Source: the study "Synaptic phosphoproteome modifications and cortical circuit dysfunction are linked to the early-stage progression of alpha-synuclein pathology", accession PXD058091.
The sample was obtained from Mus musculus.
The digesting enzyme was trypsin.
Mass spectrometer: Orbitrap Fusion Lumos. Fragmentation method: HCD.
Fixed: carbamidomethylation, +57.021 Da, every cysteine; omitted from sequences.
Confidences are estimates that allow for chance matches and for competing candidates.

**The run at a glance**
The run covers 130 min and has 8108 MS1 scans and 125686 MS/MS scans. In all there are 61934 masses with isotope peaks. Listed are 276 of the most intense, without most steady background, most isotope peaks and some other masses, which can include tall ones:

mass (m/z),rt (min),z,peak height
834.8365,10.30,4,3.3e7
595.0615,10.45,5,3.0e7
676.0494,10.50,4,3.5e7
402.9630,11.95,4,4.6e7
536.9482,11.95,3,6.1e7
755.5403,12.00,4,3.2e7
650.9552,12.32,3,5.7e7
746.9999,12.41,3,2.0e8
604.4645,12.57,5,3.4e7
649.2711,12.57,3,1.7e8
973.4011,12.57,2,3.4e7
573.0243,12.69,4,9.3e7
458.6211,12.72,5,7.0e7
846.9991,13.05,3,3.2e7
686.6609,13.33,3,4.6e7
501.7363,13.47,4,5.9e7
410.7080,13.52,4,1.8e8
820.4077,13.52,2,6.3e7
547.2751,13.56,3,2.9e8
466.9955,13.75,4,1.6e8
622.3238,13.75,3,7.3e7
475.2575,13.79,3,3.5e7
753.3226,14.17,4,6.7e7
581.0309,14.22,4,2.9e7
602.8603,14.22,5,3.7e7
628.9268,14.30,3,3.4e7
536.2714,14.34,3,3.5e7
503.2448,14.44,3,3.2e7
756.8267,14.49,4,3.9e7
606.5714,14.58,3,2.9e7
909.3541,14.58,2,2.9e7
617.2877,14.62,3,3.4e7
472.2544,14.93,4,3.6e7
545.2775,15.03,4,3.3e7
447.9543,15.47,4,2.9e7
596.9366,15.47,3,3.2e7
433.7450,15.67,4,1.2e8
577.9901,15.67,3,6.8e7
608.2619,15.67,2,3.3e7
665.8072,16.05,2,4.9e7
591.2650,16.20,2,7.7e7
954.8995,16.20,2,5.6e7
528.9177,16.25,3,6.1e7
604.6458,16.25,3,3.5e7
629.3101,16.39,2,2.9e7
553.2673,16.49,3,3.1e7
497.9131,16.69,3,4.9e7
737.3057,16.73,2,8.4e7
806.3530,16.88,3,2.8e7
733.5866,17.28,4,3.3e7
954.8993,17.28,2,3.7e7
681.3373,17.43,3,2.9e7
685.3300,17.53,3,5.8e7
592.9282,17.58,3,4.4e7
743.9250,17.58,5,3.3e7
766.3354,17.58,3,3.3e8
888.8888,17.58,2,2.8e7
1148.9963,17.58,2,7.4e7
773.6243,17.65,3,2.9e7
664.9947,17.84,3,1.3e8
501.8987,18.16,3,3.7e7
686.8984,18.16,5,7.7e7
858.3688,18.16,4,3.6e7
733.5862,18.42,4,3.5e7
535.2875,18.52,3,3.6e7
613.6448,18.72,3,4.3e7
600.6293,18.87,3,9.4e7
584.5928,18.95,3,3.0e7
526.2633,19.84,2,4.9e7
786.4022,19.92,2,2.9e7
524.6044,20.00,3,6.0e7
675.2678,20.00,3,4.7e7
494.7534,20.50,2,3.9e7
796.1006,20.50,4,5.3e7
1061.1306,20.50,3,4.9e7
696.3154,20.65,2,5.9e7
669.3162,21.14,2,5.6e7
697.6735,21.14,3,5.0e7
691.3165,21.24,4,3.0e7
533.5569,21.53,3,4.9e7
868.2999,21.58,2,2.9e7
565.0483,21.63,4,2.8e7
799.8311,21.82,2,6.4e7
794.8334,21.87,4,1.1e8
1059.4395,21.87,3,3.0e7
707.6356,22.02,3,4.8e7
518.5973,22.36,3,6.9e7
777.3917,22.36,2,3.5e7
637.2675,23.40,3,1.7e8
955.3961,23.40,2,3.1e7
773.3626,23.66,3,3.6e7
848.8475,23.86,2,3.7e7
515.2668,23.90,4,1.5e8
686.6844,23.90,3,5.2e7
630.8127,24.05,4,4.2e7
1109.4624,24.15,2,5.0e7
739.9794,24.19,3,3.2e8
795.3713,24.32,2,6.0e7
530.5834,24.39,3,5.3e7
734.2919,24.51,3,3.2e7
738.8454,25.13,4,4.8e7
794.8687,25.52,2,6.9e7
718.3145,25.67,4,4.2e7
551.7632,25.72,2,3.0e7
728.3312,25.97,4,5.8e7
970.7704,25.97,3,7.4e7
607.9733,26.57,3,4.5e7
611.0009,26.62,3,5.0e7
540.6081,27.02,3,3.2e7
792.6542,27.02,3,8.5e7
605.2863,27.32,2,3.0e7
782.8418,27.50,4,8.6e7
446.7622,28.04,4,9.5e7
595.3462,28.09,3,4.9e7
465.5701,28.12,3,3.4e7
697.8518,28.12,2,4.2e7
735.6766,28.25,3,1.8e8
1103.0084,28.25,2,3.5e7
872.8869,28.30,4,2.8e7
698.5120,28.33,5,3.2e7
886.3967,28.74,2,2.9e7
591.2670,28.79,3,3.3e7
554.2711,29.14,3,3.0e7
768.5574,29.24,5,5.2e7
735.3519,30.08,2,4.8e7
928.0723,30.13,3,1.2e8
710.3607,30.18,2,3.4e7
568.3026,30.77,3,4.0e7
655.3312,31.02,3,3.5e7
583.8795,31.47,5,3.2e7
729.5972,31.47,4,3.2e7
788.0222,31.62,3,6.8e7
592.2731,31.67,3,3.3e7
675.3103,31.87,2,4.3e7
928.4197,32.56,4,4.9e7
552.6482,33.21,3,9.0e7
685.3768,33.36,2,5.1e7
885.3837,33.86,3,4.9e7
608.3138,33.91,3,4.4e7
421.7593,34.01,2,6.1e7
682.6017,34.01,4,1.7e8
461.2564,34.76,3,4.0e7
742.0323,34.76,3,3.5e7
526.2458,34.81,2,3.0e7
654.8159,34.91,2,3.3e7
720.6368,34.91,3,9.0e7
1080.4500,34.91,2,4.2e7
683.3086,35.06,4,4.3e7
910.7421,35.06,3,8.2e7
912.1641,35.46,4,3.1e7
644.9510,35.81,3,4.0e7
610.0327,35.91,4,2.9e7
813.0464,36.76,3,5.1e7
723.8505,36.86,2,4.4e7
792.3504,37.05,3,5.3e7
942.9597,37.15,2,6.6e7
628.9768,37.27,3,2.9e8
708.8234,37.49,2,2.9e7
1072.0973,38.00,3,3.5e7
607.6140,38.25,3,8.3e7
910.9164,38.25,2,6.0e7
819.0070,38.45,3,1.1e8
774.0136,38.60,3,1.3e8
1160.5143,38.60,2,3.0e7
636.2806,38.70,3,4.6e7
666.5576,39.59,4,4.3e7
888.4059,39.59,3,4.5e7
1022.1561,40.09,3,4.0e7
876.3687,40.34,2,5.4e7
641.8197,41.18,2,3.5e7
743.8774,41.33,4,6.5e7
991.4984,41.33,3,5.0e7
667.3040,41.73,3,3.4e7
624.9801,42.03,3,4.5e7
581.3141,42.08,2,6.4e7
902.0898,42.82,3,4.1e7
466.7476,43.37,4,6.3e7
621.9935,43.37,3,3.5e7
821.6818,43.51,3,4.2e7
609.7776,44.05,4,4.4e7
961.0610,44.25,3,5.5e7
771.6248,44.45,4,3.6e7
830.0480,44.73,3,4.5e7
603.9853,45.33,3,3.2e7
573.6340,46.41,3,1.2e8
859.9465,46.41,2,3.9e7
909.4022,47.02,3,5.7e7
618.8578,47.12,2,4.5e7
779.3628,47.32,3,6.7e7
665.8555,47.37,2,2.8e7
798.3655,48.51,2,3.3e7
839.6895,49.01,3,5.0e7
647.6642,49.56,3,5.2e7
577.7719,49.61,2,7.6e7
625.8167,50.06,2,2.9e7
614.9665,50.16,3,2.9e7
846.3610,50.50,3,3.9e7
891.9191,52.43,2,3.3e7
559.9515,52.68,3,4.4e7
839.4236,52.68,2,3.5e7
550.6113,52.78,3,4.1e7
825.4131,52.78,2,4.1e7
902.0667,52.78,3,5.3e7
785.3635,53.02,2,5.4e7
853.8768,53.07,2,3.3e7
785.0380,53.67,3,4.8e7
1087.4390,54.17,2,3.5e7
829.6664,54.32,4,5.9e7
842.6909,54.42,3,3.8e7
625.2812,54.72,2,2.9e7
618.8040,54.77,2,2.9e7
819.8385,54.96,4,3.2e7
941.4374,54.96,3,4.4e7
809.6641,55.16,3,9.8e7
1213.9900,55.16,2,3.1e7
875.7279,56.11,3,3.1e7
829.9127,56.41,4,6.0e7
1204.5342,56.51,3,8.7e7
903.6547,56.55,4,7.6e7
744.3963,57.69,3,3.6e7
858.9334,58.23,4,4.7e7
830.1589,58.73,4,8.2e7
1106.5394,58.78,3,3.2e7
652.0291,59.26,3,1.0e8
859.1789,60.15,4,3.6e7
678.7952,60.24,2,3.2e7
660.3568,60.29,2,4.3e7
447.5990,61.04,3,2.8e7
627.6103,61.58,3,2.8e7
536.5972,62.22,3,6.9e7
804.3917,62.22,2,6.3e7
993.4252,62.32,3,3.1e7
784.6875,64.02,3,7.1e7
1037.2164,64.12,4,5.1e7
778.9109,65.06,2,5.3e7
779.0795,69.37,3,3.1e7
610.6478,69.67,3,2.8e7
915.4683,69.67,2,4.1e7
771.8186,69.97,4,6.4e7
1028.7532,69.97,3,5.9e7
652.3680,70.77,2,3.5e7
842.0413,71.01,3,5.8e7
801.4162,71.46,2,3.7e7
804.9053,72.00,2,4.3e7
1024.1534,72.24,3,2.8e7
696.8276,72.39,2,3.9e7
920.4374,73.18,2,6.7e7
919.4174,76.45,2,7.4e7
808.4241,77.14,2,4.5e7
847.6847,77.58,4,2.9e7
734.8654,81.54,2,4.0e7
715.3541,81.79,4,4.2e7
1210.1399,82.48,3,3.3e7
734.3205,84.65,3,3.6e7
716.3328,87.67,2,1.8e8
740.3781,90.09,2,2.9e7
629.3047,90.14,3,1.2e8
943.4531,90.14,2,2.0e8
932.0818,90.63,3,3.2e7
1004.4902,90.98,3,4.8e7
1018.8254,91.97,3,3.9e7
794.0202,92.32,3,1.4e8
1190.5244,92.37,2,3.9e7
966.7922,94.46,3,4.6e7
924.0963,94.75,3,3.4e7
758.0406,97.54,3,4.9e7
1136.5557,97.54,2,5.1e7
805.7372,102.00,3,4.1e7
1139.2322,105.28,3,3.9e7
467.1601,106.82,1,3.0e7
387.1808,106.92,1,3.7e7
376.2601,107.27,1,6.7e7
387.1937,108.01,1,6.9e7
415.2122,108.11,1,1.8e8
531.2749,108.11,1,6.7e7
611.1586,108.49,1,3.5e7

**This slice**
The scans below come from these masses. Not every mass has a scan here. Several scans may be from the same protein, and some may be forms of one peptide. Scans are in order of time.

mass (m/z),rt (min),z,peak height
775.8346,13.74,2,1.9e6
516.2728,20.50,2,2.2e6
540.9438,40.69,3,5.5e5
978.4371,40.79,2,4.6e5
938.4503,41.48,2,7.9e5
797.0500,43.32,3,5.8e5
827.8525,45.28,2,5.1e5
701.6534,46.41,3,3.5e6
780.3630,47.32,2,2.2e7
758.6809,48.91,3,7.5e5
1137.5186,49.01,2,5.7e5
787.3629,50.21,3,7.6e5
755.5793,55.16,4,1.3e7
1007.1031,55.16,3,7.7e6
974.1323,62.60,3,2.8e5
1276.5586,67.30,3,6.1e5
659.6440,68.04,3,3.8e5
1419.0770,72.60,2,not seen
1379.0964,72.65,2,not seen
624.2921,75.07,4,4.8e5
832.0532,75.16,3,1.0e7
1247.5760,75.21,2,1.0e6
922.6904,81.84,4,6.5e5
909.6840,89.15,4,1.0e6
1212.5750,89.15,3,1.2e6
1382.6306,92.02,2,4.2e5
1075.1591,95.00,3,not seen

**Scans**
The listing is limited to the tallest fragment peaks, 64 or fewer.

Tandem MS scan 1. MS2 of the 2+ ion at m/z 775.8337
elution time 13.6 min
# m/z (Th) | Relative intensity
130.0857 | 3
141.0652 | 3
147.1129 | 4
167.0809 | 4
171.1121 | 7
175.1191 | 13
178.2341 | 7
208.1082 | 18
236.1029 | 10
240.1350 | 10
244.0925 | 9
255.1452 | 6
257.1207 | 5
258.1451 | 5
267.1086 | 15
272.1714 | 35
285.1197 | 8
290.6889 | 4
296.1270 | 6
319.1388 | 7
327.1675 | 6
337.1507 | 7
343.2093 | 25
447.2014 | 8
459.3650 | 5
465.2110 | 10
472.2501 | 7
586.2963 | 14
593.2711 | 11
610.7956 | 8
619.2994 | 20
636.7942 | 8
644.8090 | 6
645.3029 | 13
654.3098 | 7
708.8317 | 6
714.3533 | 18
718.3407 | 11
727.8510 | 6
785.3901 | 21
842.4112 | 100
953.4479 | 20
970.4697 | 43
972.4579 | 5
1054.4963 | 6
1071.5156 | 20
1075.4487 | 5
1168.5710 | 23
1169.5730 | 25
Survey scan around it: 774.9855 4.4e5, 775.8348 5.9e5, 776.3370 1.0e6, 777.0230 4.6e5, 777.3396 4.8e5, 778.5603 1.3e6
Proposed sequence: AGSS[Phospho]PTQGAQNEAPR
ID confidence: 95%
Labelled peaks: y_1 175.1191; int. NE 244.0925; y_2-NH3 255.1452; y_2 272.1714; b_4-H3PO4 285.1197; int. PTQ 327.1675; y_3 343.2093; y_4 472.2501; y_5 586.2963; y_12-H3PO4++ 619.2994; y_6 714.3533; y_7 785.3901; y_8 842.4112; y_9-NH3 953.4479; y_9 970.4697; y_10-NH3 1054.4963; y_10 1071.5156; y_11 1168.5710; y_11 iso1 1169.5730

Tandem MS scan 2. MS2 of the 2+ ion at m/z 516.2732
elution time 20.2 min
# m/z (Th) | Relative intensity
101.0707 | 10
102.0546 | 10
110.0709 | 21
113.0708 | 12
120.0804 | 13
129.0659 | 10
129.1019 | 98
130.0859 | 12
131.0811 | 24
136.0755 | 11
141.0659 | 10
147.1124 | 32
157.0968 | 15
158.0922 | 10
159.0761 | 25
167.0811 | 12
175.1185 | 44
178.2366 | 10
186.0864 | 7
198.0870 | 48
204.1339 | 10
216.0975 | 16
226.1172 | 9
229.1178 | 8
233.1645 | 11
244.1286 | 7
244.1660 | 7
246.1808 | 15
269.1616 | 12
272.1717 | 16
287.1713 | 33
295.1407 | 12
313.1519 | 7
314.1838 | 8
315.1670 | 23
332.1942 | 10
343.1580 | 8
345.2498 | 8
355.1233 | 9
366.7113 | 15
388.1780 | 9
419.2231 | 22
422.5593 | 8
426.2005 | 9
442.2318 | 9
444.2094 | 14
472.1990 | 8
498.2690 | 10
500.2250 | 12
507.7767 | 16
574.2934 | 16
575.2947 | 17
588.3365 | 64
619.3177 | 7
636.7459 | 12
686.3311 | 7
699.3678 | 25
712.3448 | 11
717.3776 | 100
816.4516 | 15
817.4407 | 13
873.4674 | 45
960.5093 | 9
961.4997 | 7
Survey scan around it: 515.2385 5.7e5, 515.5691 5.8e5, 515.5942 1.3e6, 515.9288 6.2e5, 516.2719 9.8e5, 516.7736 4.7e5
Proposed sequence: ASGVEGADVVK
ID confidence: 99%
Labelled peaks: int. GA-CO 101.0707; imm E 102.0546; int. GA 129.0659; y_1-H2O 129.1019; y_1-NH3 130.0859; a_2 131.0811; b_2-H2O 141.0659; y_1 147.1124; int. GV 157.0968; b_2 159.0761; b_3-H2O 198.0870; b_3 216.0975; int. SGV-H2O 226.1172; int. VE 229.1178; int. SGV 244.1286; y_2 246.1808; a_4 287.1713; b_4 315.1670; y_3 345.2498; b_5-H2O 426.2005; b_5 444.2094; y_6 588.3365; y_7-H2O 699.3678; y_7 717.3776; y_8 816.4516; y_9 873.4674; y_10 960.5093

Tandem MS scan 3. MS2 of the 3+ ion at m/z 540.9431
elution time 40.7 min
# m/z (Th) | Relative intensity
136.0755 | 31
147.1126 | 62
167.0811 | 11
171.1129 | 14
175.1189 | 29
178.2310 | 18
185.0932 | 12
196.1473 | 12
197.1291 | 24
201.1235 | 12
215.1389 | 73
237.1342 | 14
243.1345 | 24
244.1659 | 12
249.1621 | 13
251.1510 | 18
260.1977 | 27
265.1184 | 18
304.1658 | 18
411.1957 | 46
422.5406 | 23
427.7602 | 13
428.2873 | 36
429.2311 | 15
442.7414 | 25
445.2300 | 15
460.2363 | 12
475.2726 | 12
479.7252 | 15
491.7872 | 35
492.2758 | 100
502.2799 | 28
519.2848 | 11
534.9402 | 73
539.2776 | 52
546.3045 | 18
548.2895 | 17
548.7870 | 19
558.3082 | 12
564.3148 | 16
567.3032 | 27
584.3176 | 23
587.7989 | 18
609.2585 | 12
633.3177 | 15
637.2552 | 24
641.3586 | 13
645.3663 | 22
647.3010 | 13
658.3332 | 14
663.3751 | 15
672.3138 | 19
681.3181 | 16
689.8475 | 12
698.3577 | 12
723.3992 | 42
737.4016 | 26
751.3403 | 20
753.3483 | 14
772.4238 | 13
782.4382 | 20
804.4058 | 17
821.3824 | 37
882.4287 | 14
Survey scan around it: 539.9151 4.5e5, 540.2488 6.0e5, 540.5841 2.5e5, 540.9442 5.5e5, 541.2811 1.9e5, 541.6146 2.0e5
Proposed sequence: ELLHAVHPES[Phospho]PALK
ID confidence: 99%
Labelled peaks: y_1 147.1126; int. AV 171.1129; a_2 215.1389; int. VH 237.1342; b_2 243.1345; int. LH 251.1510; y_2 260.1977; y_7++ 411.1957; y_11+++ 422.5406; y_4 428.2873; int. HAVH 445.2300; y_12+++ 460.2363; b_4-H2O 475.2726; y_8++ 479.7252; precursor-H2O+++ 534.9402; b_5-H2O 546.3045; b_10-H3PO4++ 548.2895; b_10-H3PO4++ iso1 548.7870; b_5 564.3148; y_11-H3PO4++ 584.3176; b_12-H2O++ 672.3138; b_12++ 681.3181; y_12++ 689.8475; y_7-H3PO4 723.3992; b_7-H2O 782.4382; y_7 821.3824

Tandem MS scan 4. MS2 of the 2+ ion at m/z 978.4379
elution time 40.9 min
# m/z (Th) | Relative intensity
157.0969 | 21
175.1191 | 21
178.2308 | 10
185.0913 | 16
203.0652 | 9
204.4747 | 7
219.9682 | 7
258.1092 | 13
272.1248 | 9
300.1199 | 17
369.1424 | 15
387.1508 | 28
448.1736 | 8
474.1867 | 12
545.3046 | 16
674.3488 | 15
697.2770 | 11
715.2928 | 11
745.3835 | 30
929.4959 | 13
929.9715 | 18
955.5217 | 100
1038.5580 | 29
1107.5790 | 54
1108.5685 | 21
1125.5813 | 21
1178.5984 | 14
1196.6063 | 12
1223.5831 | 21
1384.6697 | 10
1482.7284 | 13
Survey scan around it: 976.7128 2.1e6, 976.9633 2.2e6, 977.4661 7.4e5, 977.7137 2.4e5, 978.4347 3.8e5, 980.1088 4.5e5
Proposed sequence: SPSDSSTAST[Phospho]PIAEQIER
ID confidence: 95%
Labelled peaks: a_2 157.0969; y_1 175.1191; b_2 185.0913; int. SD 203.0652; int. EQ 258.1092; b_3 272.1248; int. PSD 300.1199; b_4-H2O 369.1424; b_4 387.1508; b_5 474.1867; y_4 545.3046; y_5 674.3488; b_8-H2O 715.2928; y_6 745.3835; y_8 955.5217; y_9-H3PO4 1038.5580; y_10-H3PO4 1125.5813

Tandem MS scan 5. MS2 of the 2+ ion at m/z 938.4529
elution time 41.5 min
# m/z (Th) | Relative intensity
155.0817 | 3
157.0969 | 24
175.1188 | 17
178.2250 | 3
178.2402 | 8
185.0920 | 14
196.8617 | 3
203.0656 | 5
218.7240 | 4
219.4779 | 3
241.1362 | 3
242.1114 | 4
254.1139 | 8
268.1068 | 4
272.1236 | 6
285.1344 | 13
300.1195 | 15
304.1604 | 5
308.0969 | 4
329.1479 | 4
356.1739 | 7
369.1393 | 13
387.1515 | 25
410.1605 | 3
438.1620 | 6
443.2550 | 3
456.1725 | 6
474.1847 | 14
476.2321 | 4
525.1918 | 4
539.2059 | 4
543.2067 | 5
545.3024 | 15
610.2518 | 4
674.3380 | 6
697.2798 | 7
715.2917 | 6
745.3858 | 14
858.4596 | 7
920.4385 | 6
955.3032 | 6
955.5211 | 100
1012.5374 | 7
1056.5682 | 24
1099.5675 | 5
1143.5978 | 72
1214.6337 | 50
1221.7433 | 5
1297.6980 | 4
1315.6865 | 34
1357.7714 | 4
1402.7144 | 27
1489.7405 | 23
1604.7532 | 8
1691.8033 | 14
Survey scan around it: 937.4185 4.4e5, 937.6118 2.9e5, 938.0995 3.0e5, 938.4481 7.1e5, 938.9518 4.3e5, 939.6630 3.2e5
Against scan 4, the neutral mass is about 79.97 Da lighter. The peaks in common include that scan's b_3, b_4, b_5, y_1, y_4, y_5, y_6 and y_8.
Proposed sequence: SPSDSSTASTPIAEQIER
ID confidence: 99%
Labelled peaks: a_2 157.0969; y_1 175.1188; b_2 185.0920; int. SD 203.0656; b_3-H2O 254.1139; b_3 272.1236; int. PSD 300.1195; y_2 304.1604; b_4-H2O 369.1393; b_4 387.1515; b_5-H2O 456.1725; b_5 474.1847; b_6-H2O 543.2067; y_4 545.3024; y_5 674.3380; b_8-H2O 715.2917; y_6 745.3858; y_7 858.4596; y_8 955.5211; y_9 1056.5682; y_10 1143.5978; y_11 1214.6337; y_12 1315.6865; y_13 1402.7144; y_14 1489.7405; y_15 1604.7532; y_16 1691.8033

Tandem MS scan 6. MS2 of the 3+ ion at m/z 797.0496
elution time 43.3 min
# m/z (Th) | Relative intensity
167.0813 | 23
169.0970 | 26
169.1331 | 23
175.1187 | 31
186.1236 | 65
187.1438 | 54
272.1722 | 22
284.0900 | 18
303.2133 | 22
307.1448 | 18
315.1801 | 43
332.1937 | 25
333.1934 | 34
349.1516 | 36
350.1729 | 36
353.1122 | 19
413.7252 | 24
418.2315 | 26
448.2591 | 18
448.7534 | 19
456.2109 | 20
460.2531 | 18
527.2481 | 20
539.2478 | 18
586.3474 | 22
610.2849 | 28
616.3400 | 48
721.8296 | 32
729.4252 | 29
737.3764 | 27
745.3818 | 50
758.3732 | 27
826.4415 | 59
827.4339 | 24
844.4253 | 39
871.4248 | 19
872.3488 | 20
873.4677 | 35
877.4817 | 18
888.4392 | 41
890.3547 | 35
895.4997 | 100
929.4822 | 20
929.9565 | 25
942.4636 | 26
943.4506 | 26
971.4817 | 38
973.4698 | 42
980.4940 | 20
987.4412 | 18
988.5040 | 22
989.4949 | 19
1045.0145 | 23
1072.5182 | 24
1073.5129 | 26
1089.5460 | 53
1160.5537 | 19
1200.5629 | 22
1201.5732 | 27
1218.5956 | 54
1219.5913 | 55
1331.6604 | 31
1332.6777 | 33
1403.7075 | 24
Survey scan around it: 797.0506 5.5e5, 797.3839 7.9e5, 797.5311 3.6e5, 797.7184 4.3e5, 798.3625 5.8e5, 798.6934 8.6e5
Proposed sequence: GKFT[Phospho]TSDVAAIETDKEGVQNAK
ID confidence: 55%
Other contenders: GKFTTS[Phospho]DVAAIETDKEGVQNAK [25%]; GKFTT[Phospho]SDVAAIETDKEGVQNAK [15%]
Labelled peaks for the leading candidate: b_2-NH3 169.0970; b_2 186.1236; b_3-H2O 315.1801; y_3 332.1937; b_3 333.1934; y_4 460.2531; y_6 616.3400; y_14++ 737.3764; y_7 745.3818; y_16++ 844.4253; y_8 873.4677; y_18-NH3++ 929.9565; y_9-NH3 971.4817; b_19-H3PO4++ 980.4940; y_9 988.5040; y_10-NH3 1072.5182; y_10-NH3 iso1 1073.5129; y_10 1089.5460; y_11-H2O 1200.5629; y_11-NH3 1201.5732; y_11 1218.5956; y_11 iso1 1219.5913; y_12 1331.6604

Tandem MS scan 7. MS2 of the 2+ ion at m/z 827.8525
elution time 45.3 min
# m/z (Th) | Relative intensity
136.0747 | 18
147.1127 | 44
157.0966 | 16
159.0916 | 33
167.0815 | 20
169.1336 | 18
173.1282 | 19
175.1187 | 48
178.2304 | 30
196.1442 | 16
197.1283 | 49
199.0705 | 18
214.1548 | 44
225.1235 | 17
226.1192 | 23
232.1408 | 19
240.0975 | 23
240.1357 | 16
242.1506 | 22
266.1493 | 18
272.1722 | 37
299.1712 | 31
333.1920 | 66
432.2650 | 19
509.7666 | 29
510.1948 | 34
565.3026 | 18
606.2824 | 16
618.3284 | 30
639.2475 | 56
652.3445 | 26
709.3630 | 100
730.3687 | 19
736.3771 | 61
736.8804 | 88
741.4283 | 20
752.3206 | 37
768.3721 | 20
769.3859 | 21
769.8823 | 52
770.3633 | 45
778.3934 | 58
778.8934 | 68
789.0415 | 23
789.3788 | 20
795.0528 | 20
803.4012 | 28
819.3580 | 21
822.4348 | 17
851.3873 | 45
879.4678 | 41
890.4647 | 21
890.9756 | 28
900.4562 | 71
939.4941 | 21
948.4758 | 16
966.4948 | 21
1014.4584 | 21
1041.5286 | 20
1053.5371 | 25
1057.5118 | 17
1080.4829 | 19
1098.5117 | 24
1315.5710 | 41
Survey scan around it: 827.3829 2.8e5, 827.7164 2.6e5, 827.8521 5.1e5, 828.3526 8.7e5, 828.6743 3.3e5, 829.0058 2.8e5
Proposed sequence: QLGCES[Phospho]PGQGEVWK
ID confidence: 99%
Labelled peaks: y_1 147.1127; imm W 159.0916; a_2 214.1548; b_2-NH3 225.1235; b_2 242.1506; b_3 299.1712; y_2 333.1920; y_3 432.2650; y_5 618.3284; y_7 803.4012; y_8 900.4562; y_10-H3PO4 1098.5117; y_12-H3PO4 1315.5710

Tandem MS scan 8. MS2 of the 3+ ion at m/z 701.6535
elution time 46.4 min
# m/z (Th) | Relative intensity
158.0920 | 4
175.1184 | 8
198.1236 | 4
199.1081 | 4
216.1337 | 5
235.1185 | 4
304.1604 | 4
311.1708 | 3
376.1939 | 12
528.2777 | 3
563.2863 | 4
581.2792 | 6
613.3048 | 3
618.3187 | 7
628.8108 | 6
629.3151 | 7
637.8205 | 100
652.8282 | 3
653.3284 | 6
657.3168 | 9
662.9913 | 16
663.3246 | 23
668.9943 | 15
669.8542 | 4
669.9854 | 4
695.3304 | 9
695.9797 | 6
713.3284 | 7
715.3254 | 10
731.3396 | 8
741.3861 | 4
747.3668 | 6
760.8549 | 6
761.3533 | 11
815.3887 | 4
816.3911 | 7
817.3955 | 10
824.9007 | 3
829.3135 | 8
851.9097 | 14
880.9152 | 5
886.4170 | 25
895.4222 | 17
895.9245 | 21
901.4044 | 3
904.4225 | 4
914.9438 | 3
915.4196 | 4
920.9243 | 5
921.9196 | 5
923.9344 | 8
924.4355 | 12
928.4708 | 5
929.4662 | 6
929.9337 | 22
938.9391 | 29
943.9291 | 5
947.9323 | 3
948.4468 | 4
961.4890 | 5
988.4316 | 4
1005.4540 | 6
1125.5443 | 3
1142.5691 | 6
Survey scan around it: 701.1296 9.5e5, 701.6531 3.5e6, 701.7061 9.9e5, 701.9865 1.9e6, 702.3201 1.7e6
Proposed sequence: KSSS[Phospho]LMDIREEELEGGSR
ID confidence: 90%
Other contenders: KSS[Phospho]SLMDIREEELEGGSR [10%]
Labelled peaks for the leading candidate: y_1-NH3 158.0920; y_1 175.1184; b_2-H2O 198.1236; b_2-NH3 199.1081; b_2 216.1337; y_4 376.1939; int. IREE 528.2777; y_10++ 581.2792; y_6 618.3187; y_11-H2O++ 628.8108; y_11-NH3++ 629.3151; y_11++ 637.8205; precursor-H3PO4+++ 668.9943; y_12++ 695.3304; precursor-NH3+++ 695.9797; b_7-H3PO4 731.3396; y_7 747.3668; y_13++ 760.8549; b_14-H3PO4++ 815.3887; y_14++ 817.3955; b_7 829.3135; y_15-H3PO4++ 851.9097; y_16-H3PO4++ 895.4222; y_16-H3PO4++ iso1 895.9245; y_17-H3PO4++ 938.9391; y_9-NH3 988.4316; y_9 1005.4540

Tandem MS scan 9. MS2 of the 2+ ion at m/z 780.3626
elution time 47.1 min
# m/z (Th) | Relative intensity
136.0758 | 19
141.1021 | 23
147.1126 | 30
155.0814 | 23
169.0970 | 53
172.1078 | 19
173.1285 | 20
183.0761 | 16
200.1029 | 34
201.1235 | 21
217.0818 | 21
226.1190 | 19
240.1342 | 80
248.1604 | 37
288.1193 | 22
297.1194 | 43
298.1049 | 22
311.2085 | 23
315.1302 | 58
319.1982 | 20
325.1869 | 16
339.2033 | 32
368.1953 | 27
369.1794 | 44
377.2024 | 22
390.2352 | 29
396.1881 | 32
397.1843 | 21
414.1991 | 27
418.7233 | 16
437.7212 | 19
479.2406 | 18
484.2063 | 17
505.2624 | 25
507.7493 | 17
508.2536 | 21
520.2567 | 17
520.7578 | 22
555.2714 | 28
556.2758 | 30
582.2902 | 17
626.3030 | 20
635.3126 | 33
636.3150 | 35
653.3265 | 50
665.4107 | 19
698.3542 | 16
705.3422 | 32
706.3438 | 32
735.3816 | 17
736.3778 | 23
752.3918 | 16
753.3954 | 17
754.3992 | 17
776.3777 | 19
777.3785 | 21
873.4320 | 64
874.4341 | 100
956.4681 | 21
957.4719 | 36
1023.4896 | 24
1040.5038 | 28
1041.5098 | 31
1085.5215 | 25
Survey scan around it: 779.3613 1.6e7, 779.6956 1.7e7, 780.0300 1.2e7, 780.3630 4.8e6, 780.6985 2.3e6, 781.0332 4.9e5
Proposed sequence: S[Phospho]LPPASPHRDSSTK
ID confidence: 20%
Other contenders: SLPPAS[Phospho]PHRDSSTK [10%]; SLPPASPHRDSS[Phospho]TK [5%]
Labelled peaks for the leading candidate: y_1 147.1126; y_2 248.1604; y_9++ 507.7493; y_9++ iso1 508.2536; b_10-H3PO4++ 520.7578; b_9 1023.4896; y_10 1085.5215

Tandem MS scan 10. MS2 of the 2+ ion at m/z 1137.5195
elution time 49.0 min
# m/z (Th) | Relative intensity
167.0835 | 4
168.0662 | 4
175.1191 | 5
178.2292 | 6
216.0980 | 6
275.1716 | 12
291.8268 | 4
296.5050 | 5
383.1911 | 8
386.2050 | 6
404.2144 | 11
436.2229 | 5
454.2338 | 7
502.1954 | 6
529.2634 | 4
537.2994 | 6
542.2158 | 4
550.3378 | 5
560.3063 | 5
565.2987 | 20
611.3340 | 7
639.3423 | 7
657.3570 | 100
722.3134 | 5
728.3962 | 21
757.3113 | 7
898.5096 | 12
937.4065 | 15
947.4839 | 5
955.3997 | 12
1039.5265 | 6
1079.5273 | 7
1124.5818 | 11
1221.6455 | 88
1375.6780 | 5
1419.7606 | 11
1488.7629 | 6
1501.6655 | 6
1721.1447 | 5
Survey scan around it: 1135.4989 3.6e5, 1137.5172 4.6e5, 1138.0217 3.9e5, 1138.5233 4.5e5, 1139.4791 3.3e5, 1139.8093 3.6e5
Proposed sequence: SQGGGDSVS[Phospho]PTPPEGLAPGVEAGK
ID confidence: 90%
Other contenders: SQGGGDS[Phospho]VSPTPPEGLAPGVEAGK [5%]
Labelled peaks for the leading candidate: b_2 216.0980; y_3 275.1716; int. PGVE 383.1911; y_4-H2O 386.2050; y_4 404.2144; int. PGVEA 454.2338; b_6 502.1954; y_6 560.3063; int. PPEGLA 565.2987; y_13++ 611.3340; y_7-H2O 639.3423; y_7 657.3570; y_8 728.3962; b_9-H3PO4 757.3113; y_10 898.5096; b_11-H3PO4 955.3997; y_12 1124.5818; y_13 1221.6455; y_15 1419.7606; y_16-H3PO4 1488.7629

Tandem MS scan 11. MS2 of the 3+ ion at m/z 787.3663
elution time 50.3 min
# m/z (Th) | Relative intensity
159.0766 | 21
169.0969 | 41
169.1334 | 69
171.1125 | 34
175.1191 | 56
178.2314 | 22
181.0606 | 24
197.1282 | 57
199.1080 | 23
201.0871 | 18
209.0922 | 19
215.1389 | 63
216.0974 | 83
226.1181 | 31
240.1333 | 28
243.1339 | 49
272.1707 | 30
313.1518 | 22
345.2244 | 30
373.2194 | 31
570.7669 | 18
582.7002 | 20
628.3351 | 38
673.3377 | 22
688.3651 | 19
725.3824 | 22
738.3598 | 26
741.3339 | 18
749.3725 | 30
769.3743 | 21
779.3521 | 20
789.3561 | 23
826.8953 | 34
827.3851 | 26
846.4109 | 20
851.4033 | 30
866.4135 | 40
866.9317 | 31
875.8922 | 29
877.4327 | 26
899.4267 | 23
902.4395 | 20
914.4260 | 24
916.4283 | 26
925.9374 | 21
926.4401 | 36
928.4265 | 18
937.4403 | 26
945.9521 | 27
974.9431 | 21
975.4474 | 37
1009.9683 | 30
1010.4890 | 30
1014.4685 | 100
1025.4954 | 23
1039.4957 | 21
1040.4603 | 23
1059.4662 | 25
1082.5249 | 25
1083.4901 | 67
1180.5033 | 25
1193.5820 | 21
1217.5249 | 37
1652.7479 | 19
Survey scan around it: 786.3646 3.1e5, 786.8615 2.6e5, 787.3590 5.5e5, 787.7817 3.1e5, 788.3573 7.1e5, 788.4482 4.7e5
Proposed sequence: SQPVPTPVMNKS[Phospho]PCEAPDGLR
ID confidence: 99%
Labelled peaks: y_1 175.1191; b_2 216.0974; b_3 313.1518; y_3 345.2244; y_6 628.3351; y_15-H3PO4++ 826.8953; y_15++ 875.8922; y_16-H3PO4++ 877.4327; y_17-H3PO4++ 925.9374; y_17-H3PO4++ iso1 926.4401; y_17++ 974.9431; y_17++ iso1 975.4474; y_9 1014.4685; y_10-H3PO4 1083.4901

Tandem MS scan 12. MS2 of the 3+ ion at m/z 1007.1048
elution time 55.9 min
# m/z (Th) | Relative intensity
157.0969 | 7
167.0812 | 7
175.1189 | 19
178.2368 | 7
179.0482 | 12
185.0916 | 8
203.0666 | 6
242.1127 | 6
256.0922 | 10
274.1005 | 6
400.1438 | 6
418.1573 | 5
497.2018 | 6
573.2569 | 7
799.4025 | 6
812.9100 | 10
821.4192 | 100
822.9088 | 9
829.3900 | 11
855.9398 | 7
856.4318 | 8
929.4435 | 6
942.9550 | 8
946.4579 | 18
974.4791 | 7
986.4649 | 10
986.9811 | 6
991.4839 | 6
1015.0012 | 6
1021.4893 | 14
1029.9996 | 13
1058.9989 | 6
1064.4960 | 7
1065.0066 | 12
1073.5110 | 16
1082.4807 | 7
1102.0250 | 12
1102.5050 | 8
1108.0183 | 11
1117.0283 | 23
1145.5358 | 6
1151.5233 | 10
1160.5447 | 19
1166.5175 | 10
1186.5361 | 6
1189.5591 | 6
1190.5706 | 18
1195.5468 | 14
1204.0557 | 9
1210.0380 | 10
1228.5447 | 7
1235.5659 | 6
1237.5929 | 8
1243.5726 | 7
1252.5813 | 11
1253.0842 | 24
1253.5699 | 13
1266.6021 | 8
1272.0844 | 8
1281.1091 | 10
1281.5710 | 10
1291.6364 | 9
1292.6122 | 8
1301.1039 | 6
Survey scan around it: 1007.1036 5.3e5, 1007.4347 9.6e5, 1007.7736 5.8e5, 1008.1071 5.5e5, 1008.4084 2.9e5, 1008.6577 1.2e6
Proposed sequence: ASDSGPSSSSSSSSS[Phospho]PPRTPFPYITCHR
ID confidence: 90%
Labelled peaks: int. PS-CO 157.0969; int. PS-H2O 167.0812; y_1 175.1189; int. PS 185.0916; int. SD 203.0666; int. SGP 242.1127; b_3-H2O 256.0922; b_3 274.1005; b_5-H2O 400.1438; b_5 418.1573; b_6-H2O 497.2018; y_4 573.2569; y_13-NH3++ 812.9100; y_13++ 821.4192; y_16-H3PO4++ 942.9550; y_7 946.4579; y_18-H3PO4++ 1029.9996; y_19-H3PO4++ 1073.5110; y_20-H3PO4++ 1117.0283; y_21-H3PO4++ 1160.5447; y_9 1190.5706; y_22-H3PO4++ 1204.0557; y_23-H3PO4++ 1252.5813; y_23-H3PO4++ iso1 1253.0842; y_10 1291.6364

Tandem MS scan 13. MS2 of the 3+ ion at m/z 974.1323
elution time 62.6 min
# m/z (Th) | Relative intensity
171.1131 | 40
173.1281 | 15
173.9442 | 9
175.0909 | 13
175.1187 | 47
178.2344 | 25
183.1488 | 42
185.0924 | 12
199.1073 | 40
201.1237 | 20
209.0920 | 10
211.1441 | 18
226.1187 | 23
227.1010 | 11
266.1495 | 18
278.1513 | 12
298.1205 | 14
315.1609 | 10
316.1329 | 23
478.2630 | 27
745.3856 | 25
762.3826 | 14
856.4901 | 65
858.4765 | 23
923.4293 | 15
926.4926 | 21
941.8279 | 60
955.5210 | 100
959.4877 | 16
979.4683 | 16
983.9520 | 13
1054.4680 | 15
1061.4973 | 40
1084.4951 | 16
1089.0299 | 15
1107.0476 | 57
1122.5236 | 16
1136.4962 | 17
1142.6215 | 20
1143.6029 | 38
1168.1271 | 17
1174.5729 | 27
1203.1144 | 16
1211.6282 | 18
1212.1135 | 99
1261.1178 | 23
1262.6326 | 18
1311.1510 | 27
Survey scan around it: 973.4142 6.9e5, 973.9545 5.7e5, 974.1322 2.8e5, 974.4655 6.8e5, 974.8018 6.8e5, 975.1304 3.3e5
Proposed sequence: MAPTPIPTRS[Phospho]PSDSSTASTPIAEQIER
ID confidence: 40%
Other contenders: MAPTPIPTRSPSDSS[Phospho]TASTPIAEQIER [10%]; MAPTPIPTRSPS[Phospho]DSSTASTPIAEQIER [10%]; MAPTPIPTRSPSDS[Phospho]STASTPIAEQIER [10%]
Labelled peaks for the leading candidate: a_2 175.0909; y_1 175.1187; y_8++ 478.2630; y_6 745.3856; y_7 858.4765; y_8 955.5210; y_10 1143.6029; y_23-H3PO4++ 1211.6282; y_24++ 1311.1510

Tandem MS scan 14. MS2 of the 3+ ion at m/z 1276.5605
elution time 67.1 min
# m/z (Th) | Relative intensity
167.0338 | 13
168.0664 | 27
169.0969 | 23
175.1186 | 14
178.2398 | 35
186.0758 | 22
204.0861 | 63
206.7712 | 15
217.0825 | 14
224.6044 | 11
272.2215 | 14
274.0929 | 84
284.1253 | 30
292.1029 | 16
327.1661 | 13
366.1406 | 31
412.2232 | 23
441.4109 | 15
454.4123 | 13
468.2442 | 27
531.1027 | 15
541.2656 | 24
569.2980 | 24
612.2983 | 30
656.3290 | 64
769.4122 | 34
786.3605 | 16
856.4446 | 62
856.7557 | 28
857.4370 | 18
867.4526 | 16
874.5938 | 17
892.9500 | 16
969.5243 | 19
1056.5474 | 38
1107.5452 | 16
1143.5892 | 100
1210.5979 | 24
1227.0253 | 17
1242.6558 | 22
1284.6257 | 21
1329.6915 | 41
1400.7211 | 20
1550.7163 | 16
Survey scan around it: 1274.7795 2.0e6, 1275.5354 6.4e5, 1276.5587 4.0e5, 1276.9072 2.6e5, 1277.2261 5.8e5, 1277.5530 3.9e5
Proposed sequence: SPVQEASSATDTDTNS[Phospho]QEDPADTASVSSLSLSTGYTK
ID confidence: 30%
Other contenders: SPVQEASSAT[Phospho]DTDTNSQEDPADTASVSSLSLSTGYTK [20%]; SPVQEASSATDT[Phospho]DTNSQEDPADTASVSSLSLSTGYTK [15%]; SPVQEASSATDTDT[Phospho]NSQEDPADTASVSSLSLSTGYTK [15%]
Labelled peaks for the leading candidate: int. PA 169.0969; int. TD 217.0825; int. DPA 284.1253; b_4 412.2232; y_4 468.2442; b_5 541.2656; y_5 569.2980; b_6 612.2983; y_6 656.3290; y_7 769.4122; b_8 786.3605; y_8 856.4446; y_18++ 892.9500; y_9 969.5243; y_10 1056.5474; y_11 1143.5892; y_12 1242.6558; y_13 1329.6915; y_14 1400.7211

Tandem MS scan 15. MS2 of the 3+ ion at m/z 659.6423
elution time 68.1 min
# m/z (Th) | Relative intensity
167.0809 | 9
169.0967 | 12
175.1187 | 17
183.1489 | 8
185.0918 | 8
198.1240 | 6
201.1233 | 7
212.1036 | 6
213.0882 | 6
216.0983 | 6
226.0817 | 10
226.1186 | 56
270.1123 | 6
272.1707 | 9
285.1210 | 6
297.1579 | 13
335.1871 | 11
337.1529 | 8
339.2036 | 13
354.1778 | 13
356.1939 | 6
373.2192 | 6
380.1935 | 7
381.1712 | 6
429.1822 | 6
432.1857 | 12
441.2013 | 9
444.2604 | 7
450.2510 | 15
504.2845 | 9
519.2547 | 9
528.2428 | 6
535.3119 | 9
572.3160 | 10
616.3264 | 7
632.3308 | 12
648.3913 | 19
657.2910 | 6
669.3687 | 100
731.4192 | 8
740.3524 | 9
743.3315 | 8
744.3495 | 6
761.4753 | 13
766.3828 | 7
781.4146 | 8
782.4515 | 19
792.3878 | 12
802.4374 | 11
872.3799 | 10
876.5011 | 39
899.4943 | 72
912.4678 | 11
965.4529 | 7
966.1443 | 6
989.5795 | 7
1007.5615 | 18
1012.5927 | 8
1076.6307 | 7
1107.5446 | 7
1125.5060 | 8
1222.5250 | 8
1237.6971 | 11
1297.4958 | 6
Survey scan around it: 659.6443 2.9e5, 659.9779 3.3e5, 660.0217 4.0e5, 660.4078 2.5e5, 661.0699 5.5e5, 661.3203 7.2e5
Proposed sequence: SQS[Phospho]FPDVEPQLPQAPTR
ID confidence: 85%
Other contenders: S[Phospho]QSFPDVEPQLPQAPTR [15%]
Labelled peaks for the leading candidate: y_1 175.1187; b_2 216.0983; b_3-H3PO4 285.1210; int. PQA 297.1579; y_6++ 335.1871; int. PQL 339.2036; y_3-NH3 356.1939; y_3 373.2192; b_4-H3PO4 432.1857; int. PDVE 441.2013; y_4 444.2604; y_9++ 504.2845; y_5 572.3160; y_6 669.3687; b_7-H3PO4 743.3315; y_7 782.4515; b_8-H3PO4 872.3799; y_9 1007.5615

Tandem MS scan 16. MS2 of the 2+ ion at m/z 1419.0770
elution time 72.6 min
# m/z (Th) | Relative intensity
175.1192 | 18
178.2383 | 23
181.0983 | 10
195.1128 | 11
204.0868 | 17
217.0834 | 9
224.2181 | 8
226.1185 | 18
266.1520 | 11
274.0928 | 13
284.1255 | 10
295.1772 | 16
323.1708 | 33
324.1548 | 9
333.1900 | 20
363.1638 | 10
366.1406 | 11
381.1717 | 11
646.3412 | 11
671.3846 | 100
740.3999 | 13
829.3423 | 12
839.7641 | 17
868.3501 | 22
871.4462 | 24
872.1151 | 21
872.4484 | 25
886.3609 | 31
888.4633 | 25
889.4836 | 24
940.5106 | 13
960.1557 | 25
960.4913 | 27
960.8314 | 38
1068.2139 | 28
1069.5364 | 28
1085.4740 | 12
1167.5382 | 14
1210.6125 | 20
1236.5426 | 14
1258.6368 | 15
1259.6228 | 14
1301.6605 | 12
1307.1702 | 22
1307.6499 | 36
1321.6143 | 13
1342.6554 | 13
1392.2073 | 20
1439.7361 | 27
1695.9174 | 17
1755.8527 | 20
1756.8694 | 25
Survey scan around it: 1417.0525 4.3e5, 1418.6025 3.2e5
Proposed sequence: GPPEGSETMPYIDES[Phospho]PTMS[Phospho]PQLSAR
ID confidence: 90%
Labelled peaks: y_1 175.1192; int. PEG 284.1255; int. PPE 324.1548; y_3 333.1900; b_4-H2O 363.1638; b_4 381.1717; y_6 671.3846; y_7-H3PO4 740.3999; b_9-H2O 868.3501; y_8-H3PO4 871.4462; y_8-H3PO4 iso1 872.4484; b_9 886.3609; y_10-H3PO4 1069.5364; y_10 1167.5382; y_11-H3PO4 1236.5426

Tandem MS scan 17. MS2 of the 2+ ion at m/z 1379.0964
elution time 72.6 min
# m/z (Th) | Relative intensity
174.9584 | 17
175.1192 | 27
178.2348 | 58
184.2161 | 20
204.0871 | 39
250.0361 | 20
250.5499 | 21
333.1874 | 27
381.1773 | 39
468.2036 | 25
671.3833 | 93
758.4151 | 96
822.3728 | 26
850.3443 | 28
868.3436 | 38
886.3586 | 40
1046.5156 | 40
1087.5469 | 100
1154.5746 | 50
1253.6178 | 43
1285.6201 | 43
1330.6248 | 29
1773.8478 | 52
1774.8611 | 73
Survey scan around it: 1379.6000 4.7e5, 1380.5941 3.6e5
Relative to scan 16, this peptide measures about 79.96 Da lighter. Shared peaks include scan 16's b_4, b_9, y_1, y_3 and y_6.
Proposed sequence: GPPEGSETMPYIDES[Phospho]PTMSPQLSAR
ID confidence: 90%
Labelled peaks: y_1 175.1192; y_3 333.1874; b_4 381.1773; y_6 671.3833; y_7 758.4151; b_9-H2O 868.3436; b_9 886.3586; y_10 1087.5469; y_12-H3PO4 1285.6201; y_16-H3PO4 1773.8478; y_16-H3PO4 iso1 1774.8611

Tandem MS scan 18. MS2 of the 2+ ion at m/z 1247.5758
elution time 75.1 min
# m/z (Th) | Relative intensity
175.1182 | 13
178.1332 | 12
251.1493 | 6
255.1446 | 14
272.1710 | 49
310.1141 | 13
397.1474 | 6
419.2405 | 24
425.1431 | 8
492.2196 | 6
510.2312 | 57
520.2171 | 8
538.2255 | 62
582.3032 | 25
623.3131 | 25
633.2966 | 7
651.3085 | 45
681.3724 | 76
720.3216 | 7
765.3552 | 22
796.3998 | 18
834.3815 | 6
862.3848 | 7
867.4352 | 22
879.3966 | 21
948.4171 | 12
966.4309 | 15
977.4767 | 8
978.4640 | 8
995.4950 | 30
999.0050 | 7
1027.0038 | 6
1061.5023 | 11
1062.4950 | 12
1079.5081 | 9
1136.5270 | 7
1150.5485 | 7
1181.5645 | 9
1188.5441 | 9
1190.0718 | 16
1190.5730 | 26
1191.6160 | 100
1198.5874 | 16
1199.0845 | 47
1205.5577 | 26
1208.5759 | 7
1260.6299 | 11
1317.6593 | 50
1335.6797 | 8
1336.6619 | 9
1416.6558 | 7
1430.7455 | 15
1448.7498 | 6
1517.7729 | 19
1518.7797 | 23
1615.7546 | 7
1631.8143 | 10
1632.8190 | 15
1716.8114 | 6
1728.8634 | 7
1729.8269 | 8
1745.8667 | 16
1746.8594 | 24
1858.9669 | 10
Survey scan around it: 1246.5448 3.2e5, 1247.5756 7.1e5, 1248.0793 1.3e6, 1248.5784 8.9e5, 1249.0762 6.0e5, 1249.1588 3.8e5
Proposed sequence: LDDGHLNNSLGS[Phospho]PVQADVYFPR
ID confidence: 99%
Labelled peaks: y_1 175.1182; int. HL 251.1493; y_2-NH3 255.1446; y_2 272.1710; int. DGH 310.1141; y_3 419.2405; int. DDGH 425.1431; a_5 510.2312; b_5-H2O 520.2171; b_5 538.2255; y_4 582.3032; a_6 623.3131; b_6-H2O 633.2966; b_6 651.3085; y_5 681.3724; b_7 765.3552; y_6 796.3998; y_7 867.4352; b_8 879.3966; b_9-H2O 948.4171; b_9 966.4309; y_8-H2O 977.4767; y_8-NH3 978.4640; y_8 995.4950; b_10-H2O 1061.5023; b_10-NH3 1062.4950; b_10 1079.5081; b_11 1136.5270; y_10 1191.6160; precursor-H3PO4++ 1198.5874; b_12-H3PO4 1205.5577; y_11-H3PO4 1260.6299; y_12-H3PO4 1317.6593; y_13-H3PO4 1430.7455; y_14-H3PO4 1517.7729; y_14-H3PO4 iso1 1518.7797; y_14 1615.7546; y_15-H3PO4 1631.8143; y_15-H3PO4 iso1 1632.8190; y_16-H3PO4 1745.8667; y_16-H3PO4 iso1 1746.8594

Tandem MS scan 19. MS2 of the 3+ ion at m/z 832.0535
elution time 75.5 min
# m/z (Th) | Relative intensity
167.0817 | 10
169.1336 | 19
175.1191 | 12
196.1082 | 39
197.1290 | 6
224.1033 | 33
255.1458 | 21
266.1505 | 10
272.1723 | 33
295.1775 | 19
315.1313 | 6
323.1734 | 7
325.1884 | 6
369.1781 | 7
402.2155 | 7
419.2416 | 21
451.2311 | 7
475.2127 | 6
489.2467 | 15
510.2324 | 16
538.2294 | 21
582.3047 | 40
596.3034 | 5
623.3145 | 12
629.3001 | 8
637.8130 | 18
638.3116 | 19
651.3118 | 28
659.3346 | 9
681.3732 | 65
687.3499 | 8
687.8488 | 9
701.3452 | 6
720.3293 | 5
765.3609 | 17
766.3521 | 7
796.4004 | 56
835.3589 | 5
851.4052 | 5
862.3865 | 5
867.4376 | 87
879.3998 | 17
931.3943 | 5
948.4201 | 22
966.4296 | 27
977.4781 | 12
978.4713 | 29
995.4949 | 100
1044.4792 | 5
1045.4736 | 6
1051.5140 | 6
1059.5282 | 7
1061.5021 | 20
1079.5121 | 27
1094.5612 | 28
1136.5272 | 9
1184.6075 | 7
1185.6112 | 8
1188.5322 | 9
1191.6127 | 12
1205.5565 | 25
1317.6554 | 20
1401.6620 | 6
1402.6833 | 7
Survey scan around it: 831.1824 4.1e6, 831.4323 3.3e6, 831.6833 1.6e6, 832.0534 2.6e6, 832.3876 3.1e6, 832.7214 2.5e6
The same neutral mass as scan 18, at another charge and at about the same time. The peaks in common include scan 18's y_2, y_3, y_4, y_5, y_6, y_7, y_8 and y_10.
Proposed sequence: LDDGHLNNSLGS[Phospho]PVQADVYFPR
ID confidence: 99%
Labelled peaks: int. PV-CO 169.1336; y_1 175.1191; int. PV 197.1290; y_2-NH3 255.1458; y_2 272.1723; int. QAD 315.1313; int. PVQ 325.1884; y_3-NH3 402.2155; y_3 419.2416; y_8-H2O++ 489.2467; a_5 510.2324; b_5 538.2294; y_4 582.3047; a_6 623.3145; b_6 651.3118; y_12-H3PO4++ 659.3346; y_5 681.3732; b_14-H3PO4++ 701.3452; b_7 765.3609; y_6 796.4004; a_8 851.4052; y_7 867.4376; b_8 879.3998; b_9-H2O 948.4201; b_9 966.4296; y_8-H2O 977.4781; y_8-NH3 978.4713; y_8 995.4949; a_10 1051.5140; b_10-H2O 1061.5021; b_10 1079.5121; y_9 1094.5612; b_11 1136.5272; y_10 1191.6127; b_12-H3PO4 1205.5565; y_12-H3PO4 1317.6554

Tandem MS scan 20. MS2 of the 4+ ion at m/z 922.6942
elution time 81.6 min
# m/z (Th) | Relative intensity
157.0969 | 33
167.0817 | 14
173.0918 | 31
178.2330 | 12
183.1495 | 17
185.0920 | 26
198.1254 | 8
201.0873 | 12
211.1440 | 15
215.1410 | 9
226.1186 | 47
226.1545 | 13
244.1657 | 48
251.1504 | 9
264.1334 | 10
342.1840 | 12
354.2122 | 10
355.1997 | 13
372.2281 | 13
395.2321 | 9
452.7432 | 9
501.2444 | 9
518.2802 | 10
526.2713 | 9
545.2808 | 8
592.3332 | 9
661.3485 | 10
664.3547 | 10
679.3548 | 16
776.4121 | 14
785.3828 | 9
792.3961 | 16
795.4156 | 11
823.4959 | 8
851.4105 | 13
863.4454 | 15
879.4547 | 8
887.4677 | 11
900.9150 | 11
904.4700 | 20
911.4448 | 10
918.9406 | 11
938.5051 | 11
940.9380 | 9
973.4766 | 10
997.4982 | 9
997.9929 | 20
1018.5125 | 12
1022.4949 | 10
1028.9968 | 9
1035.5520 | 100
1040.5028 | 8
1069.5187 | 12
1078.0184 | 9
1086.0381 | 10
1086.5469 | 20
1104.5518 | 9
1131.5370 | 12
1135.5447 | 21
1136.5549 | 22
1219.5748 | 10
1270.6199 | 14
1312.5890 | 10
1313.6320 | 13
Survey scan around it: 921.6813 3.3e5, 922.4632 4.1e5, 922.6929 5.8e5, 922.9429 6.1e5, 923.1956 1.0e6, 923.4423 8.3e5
Proposed sequence: EAPSPLMIHSPQMPQFQSLTHQS[Phospho]PPQQNVQPK
ID confidence: 45%
Other contenders: EAPSPLMIHSPQMPQFQS[Phospho]LTHQSPPQQNVQPK [15%]; EAPS[Phospho]PLMIHSPQMPQFQSLTHQSPPQQNVQPK [15%]; EAPSPLMIHSPQMPQFQSLT[Phospho]HQSPPQQNVQPK [10%]
Labelled peaks for the leading candidate: a_2 173.0918; b_2 201.0873; y_2-H2O 226.1545; y_2 244.1657; int. PLM 342.1840; y_3-H2O 354.2122; y_3-NH3 355.1997; y_3 372.2281; int. PSPL 395.2321; int. PQFQ 501.2444; y_9++ 518.2802; int. PSPLM 526.2713; y_8 938.5051; y_9-NH3 1018.5125; y_17++ 1022.4949; y_9 1035.5520; y_27+++ 1069.5187; y_18-NH3++ 1078.0184; y_19-H3PO4++ 1086.0381; y_19-H3PO4++ iso1 1086.5469; b_12-H2O 1270.6199; y_11-H2O 1312.5890

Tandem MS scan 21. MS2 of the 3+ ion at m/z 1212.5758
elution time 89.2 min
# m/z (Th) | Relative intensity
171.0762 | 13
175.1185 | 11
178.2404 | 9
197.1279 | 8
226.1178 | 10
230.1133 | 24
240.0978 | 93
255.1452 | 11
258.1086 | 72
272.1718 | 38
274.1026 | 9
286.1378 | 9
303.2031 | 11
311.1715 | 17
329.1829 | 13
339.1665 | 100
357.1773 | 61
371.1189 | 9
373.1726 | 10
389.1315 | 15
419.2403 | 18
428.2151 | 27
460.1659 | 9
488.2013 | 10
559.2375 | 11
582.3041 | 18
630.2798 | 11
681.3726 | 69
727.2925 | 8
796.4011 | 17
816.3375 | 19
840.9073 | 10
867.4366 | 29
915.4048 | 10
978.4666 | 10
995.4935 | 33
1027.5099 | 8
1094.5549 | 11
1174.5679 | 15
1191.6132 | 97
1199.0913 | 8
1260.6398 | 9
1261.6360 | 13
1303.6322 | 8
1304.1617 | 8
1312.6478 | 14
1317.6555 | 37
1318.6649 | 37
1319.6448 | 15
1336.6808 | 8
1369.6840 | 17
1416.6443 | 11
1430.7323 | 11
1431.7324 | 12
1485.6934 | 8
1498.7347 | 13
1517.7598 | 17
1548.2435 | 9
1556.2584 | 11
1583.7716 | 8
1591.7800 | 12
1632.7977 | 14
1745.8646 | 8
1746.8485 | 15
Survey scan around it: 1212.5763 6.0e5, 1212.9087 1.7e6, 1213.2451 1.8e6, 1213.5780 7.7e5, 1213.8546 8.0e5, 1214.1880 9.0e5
Compared with scan 19, this peptide measures about 1141.57 Da heavier. The peaks in common include that scan's y_3, y_4, y_5, y_6, y_7, y_8, y_9 and y_10.
Proposed sequence: [Acetyl]-AGSVADSDAVVKLDDGHLNNSLGS[Phospho]PVQADVYFPR
ID confidence: 99%
Labelled peaks: b_2 171.0762; y_1 175.1185; int. PV 197.1279; a_3 230.1133; b_3-H2O 240.0978; y_2-NH3 255.1452; b_3 258.1086; y_2 272.1718; int. ADS 274.1026; int. VAD 286.1378; a_4 329.1829; b_4-H2O 339.1665; b_4 357.1773; int. SVAD 373.1726; int. ADSD 389.1315; y_3 419.2403; b_5 428.2151; y_4 582.3041; y_5 681.3726; b_8-H2O 727.2925; y_6 796.4011; b_9 816.3375; y_7 867.4366; b_10 915.4048; y_8-NH3 978.4666; y_8 995.4935; y_9 1094.5549; y_10 1191.6132; y_11-H3PO4 1260.6398; y_11-H3PO4 iso1 1261.6360; y_12-H3PO4 1317.6555; y_12-H3PO4 iso1 1318.6649; y_13-H3PO4 1430.7323; y_13-H3PO4 iso1 1431.7324; y_16-H3PO4 1745.8646

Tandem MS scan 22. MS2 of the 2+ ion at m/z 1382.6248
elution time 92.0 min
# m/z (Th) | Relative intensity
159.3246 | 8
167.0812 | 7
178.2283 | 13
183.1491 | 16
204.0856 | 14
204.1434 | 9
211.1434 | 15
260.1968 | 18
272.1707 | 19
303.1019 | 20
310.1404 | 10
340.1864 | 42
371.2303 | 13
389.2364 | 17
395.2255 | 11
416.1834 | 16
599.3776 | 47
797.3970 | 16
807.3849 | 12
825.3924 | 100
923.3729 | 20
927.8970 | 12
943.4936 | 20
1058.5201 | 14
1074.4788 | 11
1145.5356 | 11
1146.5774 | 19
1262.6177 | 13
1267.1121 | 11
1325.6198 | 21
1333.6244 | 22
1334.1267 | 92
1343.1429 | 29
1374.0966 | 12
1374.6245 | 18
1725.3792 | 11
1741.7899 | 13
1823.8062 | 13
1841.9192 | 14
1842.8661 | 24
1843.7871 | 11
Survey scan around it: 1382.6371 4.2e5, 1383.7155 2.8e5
Proposed sequence: [Acetyl]-MELSPRS[Phospho]PPEMLESDCPSPLELK
ID confidence: 45%
Other contenders: [Acetyl]-MELS[Phospho]PRSPPEMLESDCPSPLELK [45%]
Labelled peaks for the leading candidate: int. PL-CO 183.1491; int. PL 211.1434; y_2 260.1968; b_2 303.1019; int. PLE 340.1864; y_3-H2O 371.2303; y_3 389.2364; b_3 416.1834; y_5 599.3776; b_7-H3PO4 825.3924; b_7 923.3729; y_8 943.4936; y_9 1058.5201; y_18-NH3++ 1074.4788; precursor-H3PO4++ 1333.6244; precursor-NH3++ 1374.0966

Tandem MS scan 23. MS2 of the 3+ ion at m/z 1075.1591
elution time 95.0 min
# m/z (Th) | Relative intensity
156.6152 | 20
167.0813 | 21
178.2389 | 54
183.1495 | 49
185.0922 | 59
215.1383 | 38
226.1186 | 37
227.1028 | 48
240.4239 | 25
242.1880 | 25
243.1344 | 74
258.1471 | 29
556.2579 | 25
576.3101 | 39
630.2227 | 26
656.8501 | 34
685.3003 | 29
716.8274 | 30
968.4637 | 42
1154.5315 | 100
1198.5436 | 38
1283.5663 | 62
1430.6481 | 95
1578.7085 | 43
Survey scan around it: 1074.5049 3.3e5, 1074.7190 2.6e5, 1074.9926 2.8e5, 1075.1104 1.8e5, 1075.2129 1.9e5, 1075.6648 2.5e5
Proposed sequence: not identified

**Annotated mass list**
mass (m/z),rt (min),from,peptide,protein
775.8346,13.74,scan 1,AGSS[Phospho]PTQGAQNEAPR,Tcf20
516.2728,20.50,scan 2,ASGVEGADVVK,Hk1
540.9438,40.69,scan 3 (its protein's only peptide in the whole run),ELLHAVHPES[Phospho]PALK,Mtmr6 (rests on one peptide)
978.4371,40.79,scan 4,SPSDSSTAST[Phospho]PIAEQIER,Dbn1
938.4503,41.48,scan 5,SPSDSSTASTPIAEQIER,Dbn1
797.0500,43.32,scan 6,GKFT[Phospho]TSDVAAIETDKEGVQNAK (site uncertain),Hk1
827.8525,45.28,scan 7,QLGCES[Phospho]PGQGEVWK,Als2
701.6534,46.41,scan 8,KSSS[Phospho]LMDIREEELEGGSR (site uncertain),Als2
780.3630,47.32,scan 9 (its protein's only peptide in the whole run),S[Phospho]LPPASPHRDSSTK (only a guess),"Grin2b, if the peptide is right (rests on one peptide)"
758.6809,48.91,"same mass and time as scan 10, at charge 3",SQGGGDSVS[Phospho]PTPPEGLAPGVEAGK (site uncertain),Abr
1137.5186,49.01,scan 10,SQGGGDSVS[Phospho]PTPPEGLAPGVEAGK (site uncertain),Abr
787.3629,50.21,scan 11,SQPVPTPVMNKS[Phospho]PCEAPDGLR,Erich5
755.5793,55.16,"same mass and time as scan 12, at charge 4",ASDSGPSSSSSSSSS[Phospho]PPRTPFPYITCHR,Dbn1
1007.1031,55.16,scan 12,ASDSGPSSSSSSSSS[Phospho]PPRTPFPYITCHR,Dbn1
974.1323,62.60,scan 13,MAPTPIPTRS[Phospho]PSDSSTASTPIAEQIER (only a guess),"Dbn1, if the peptide is right"
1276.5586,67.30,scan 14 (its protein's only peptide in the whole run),SPVQEASSATDTDTNS[Phospho]QEDPADTASVSSLSLSTGYTK (only a guess),"Fam91a1, if the peptide is right (rests on one peptide)"
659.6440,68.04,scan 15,SQS[Phospho]FPDVEPQLPQAPTR (site uncertain),Tns1
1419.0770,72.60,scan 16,GPPEGSETMPYIDES[Phospho]PTMS[Phospho]PQLSAR,Abr
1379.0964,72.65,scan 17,GPPEGSETMPYIDES[Phospho]PTMSPQLSAR,Abr
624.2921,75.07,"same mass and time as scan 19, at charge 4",LDDGHLNNSLGS[Phospho]PVQADVYFPR,Lgalsl
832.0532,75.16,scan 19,LDDGHLNNSLGS[Phospho]PVQADVYFPR,Lgalsl
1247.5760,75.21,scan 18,LDDGHLNNSLGS[Phospho]PVQADVYFPR,Lgalsl
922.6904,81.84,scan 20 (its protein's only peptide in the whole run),EAPSPLMIHSPQMPQFQSLTHQS[Phospho]PPQQNVQPK (only a guess),"Brd4, if the peptide is right (rests on one peptide)"
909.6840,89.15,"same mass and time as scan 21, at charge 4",[Acetyl]-AGSVADSDAVVKLDDGHLNNSLGS[Phospho]PVQADVYFPR,Lgalsl
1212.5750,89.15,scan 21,[Acetyl]-AGSVADSDAVVKLDDGHLNNSLGS[Phospho]PVQADVYFPR,Lgalsl
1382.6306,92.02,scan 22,[Acetyl]-MELSPRS[Phospho]PPEMLESDCPSPLELK (site uncertain),Pde1b
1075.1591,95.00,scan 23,unassigned,-

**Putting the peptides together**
- Scans 2 and 6: 2 peptides of Hexokinase-1 (Hk1, P17710). These scans cover residues 233-243 and 388-409 of its 974 residues.
- Scans 4, 5 and 12: 2 peptides of Drebrin (Dbn1, Q9QXS6). These scans cover residues 330-357 and 385-402 of its 706 residues. Scan 13 may belong here too.
- Scans 7 and 8: 2 peptides of Alsin (Als2, Q920R0). These scans cover residues 457-474 and 1297-1310 of its 1651 residues.
- Scans 10, 16 and 17: 2 peptides of Active breakpoint cluster region-related protein (Abr, Q5SSL4). These scans cover residues 39-87 of its 859 residues.
- Scans 18, 19 and 21: 2 peptides of Galectin-related protein (Lgalsl, Q8VED9). These scans cover residues 2-35 of its 172 residues.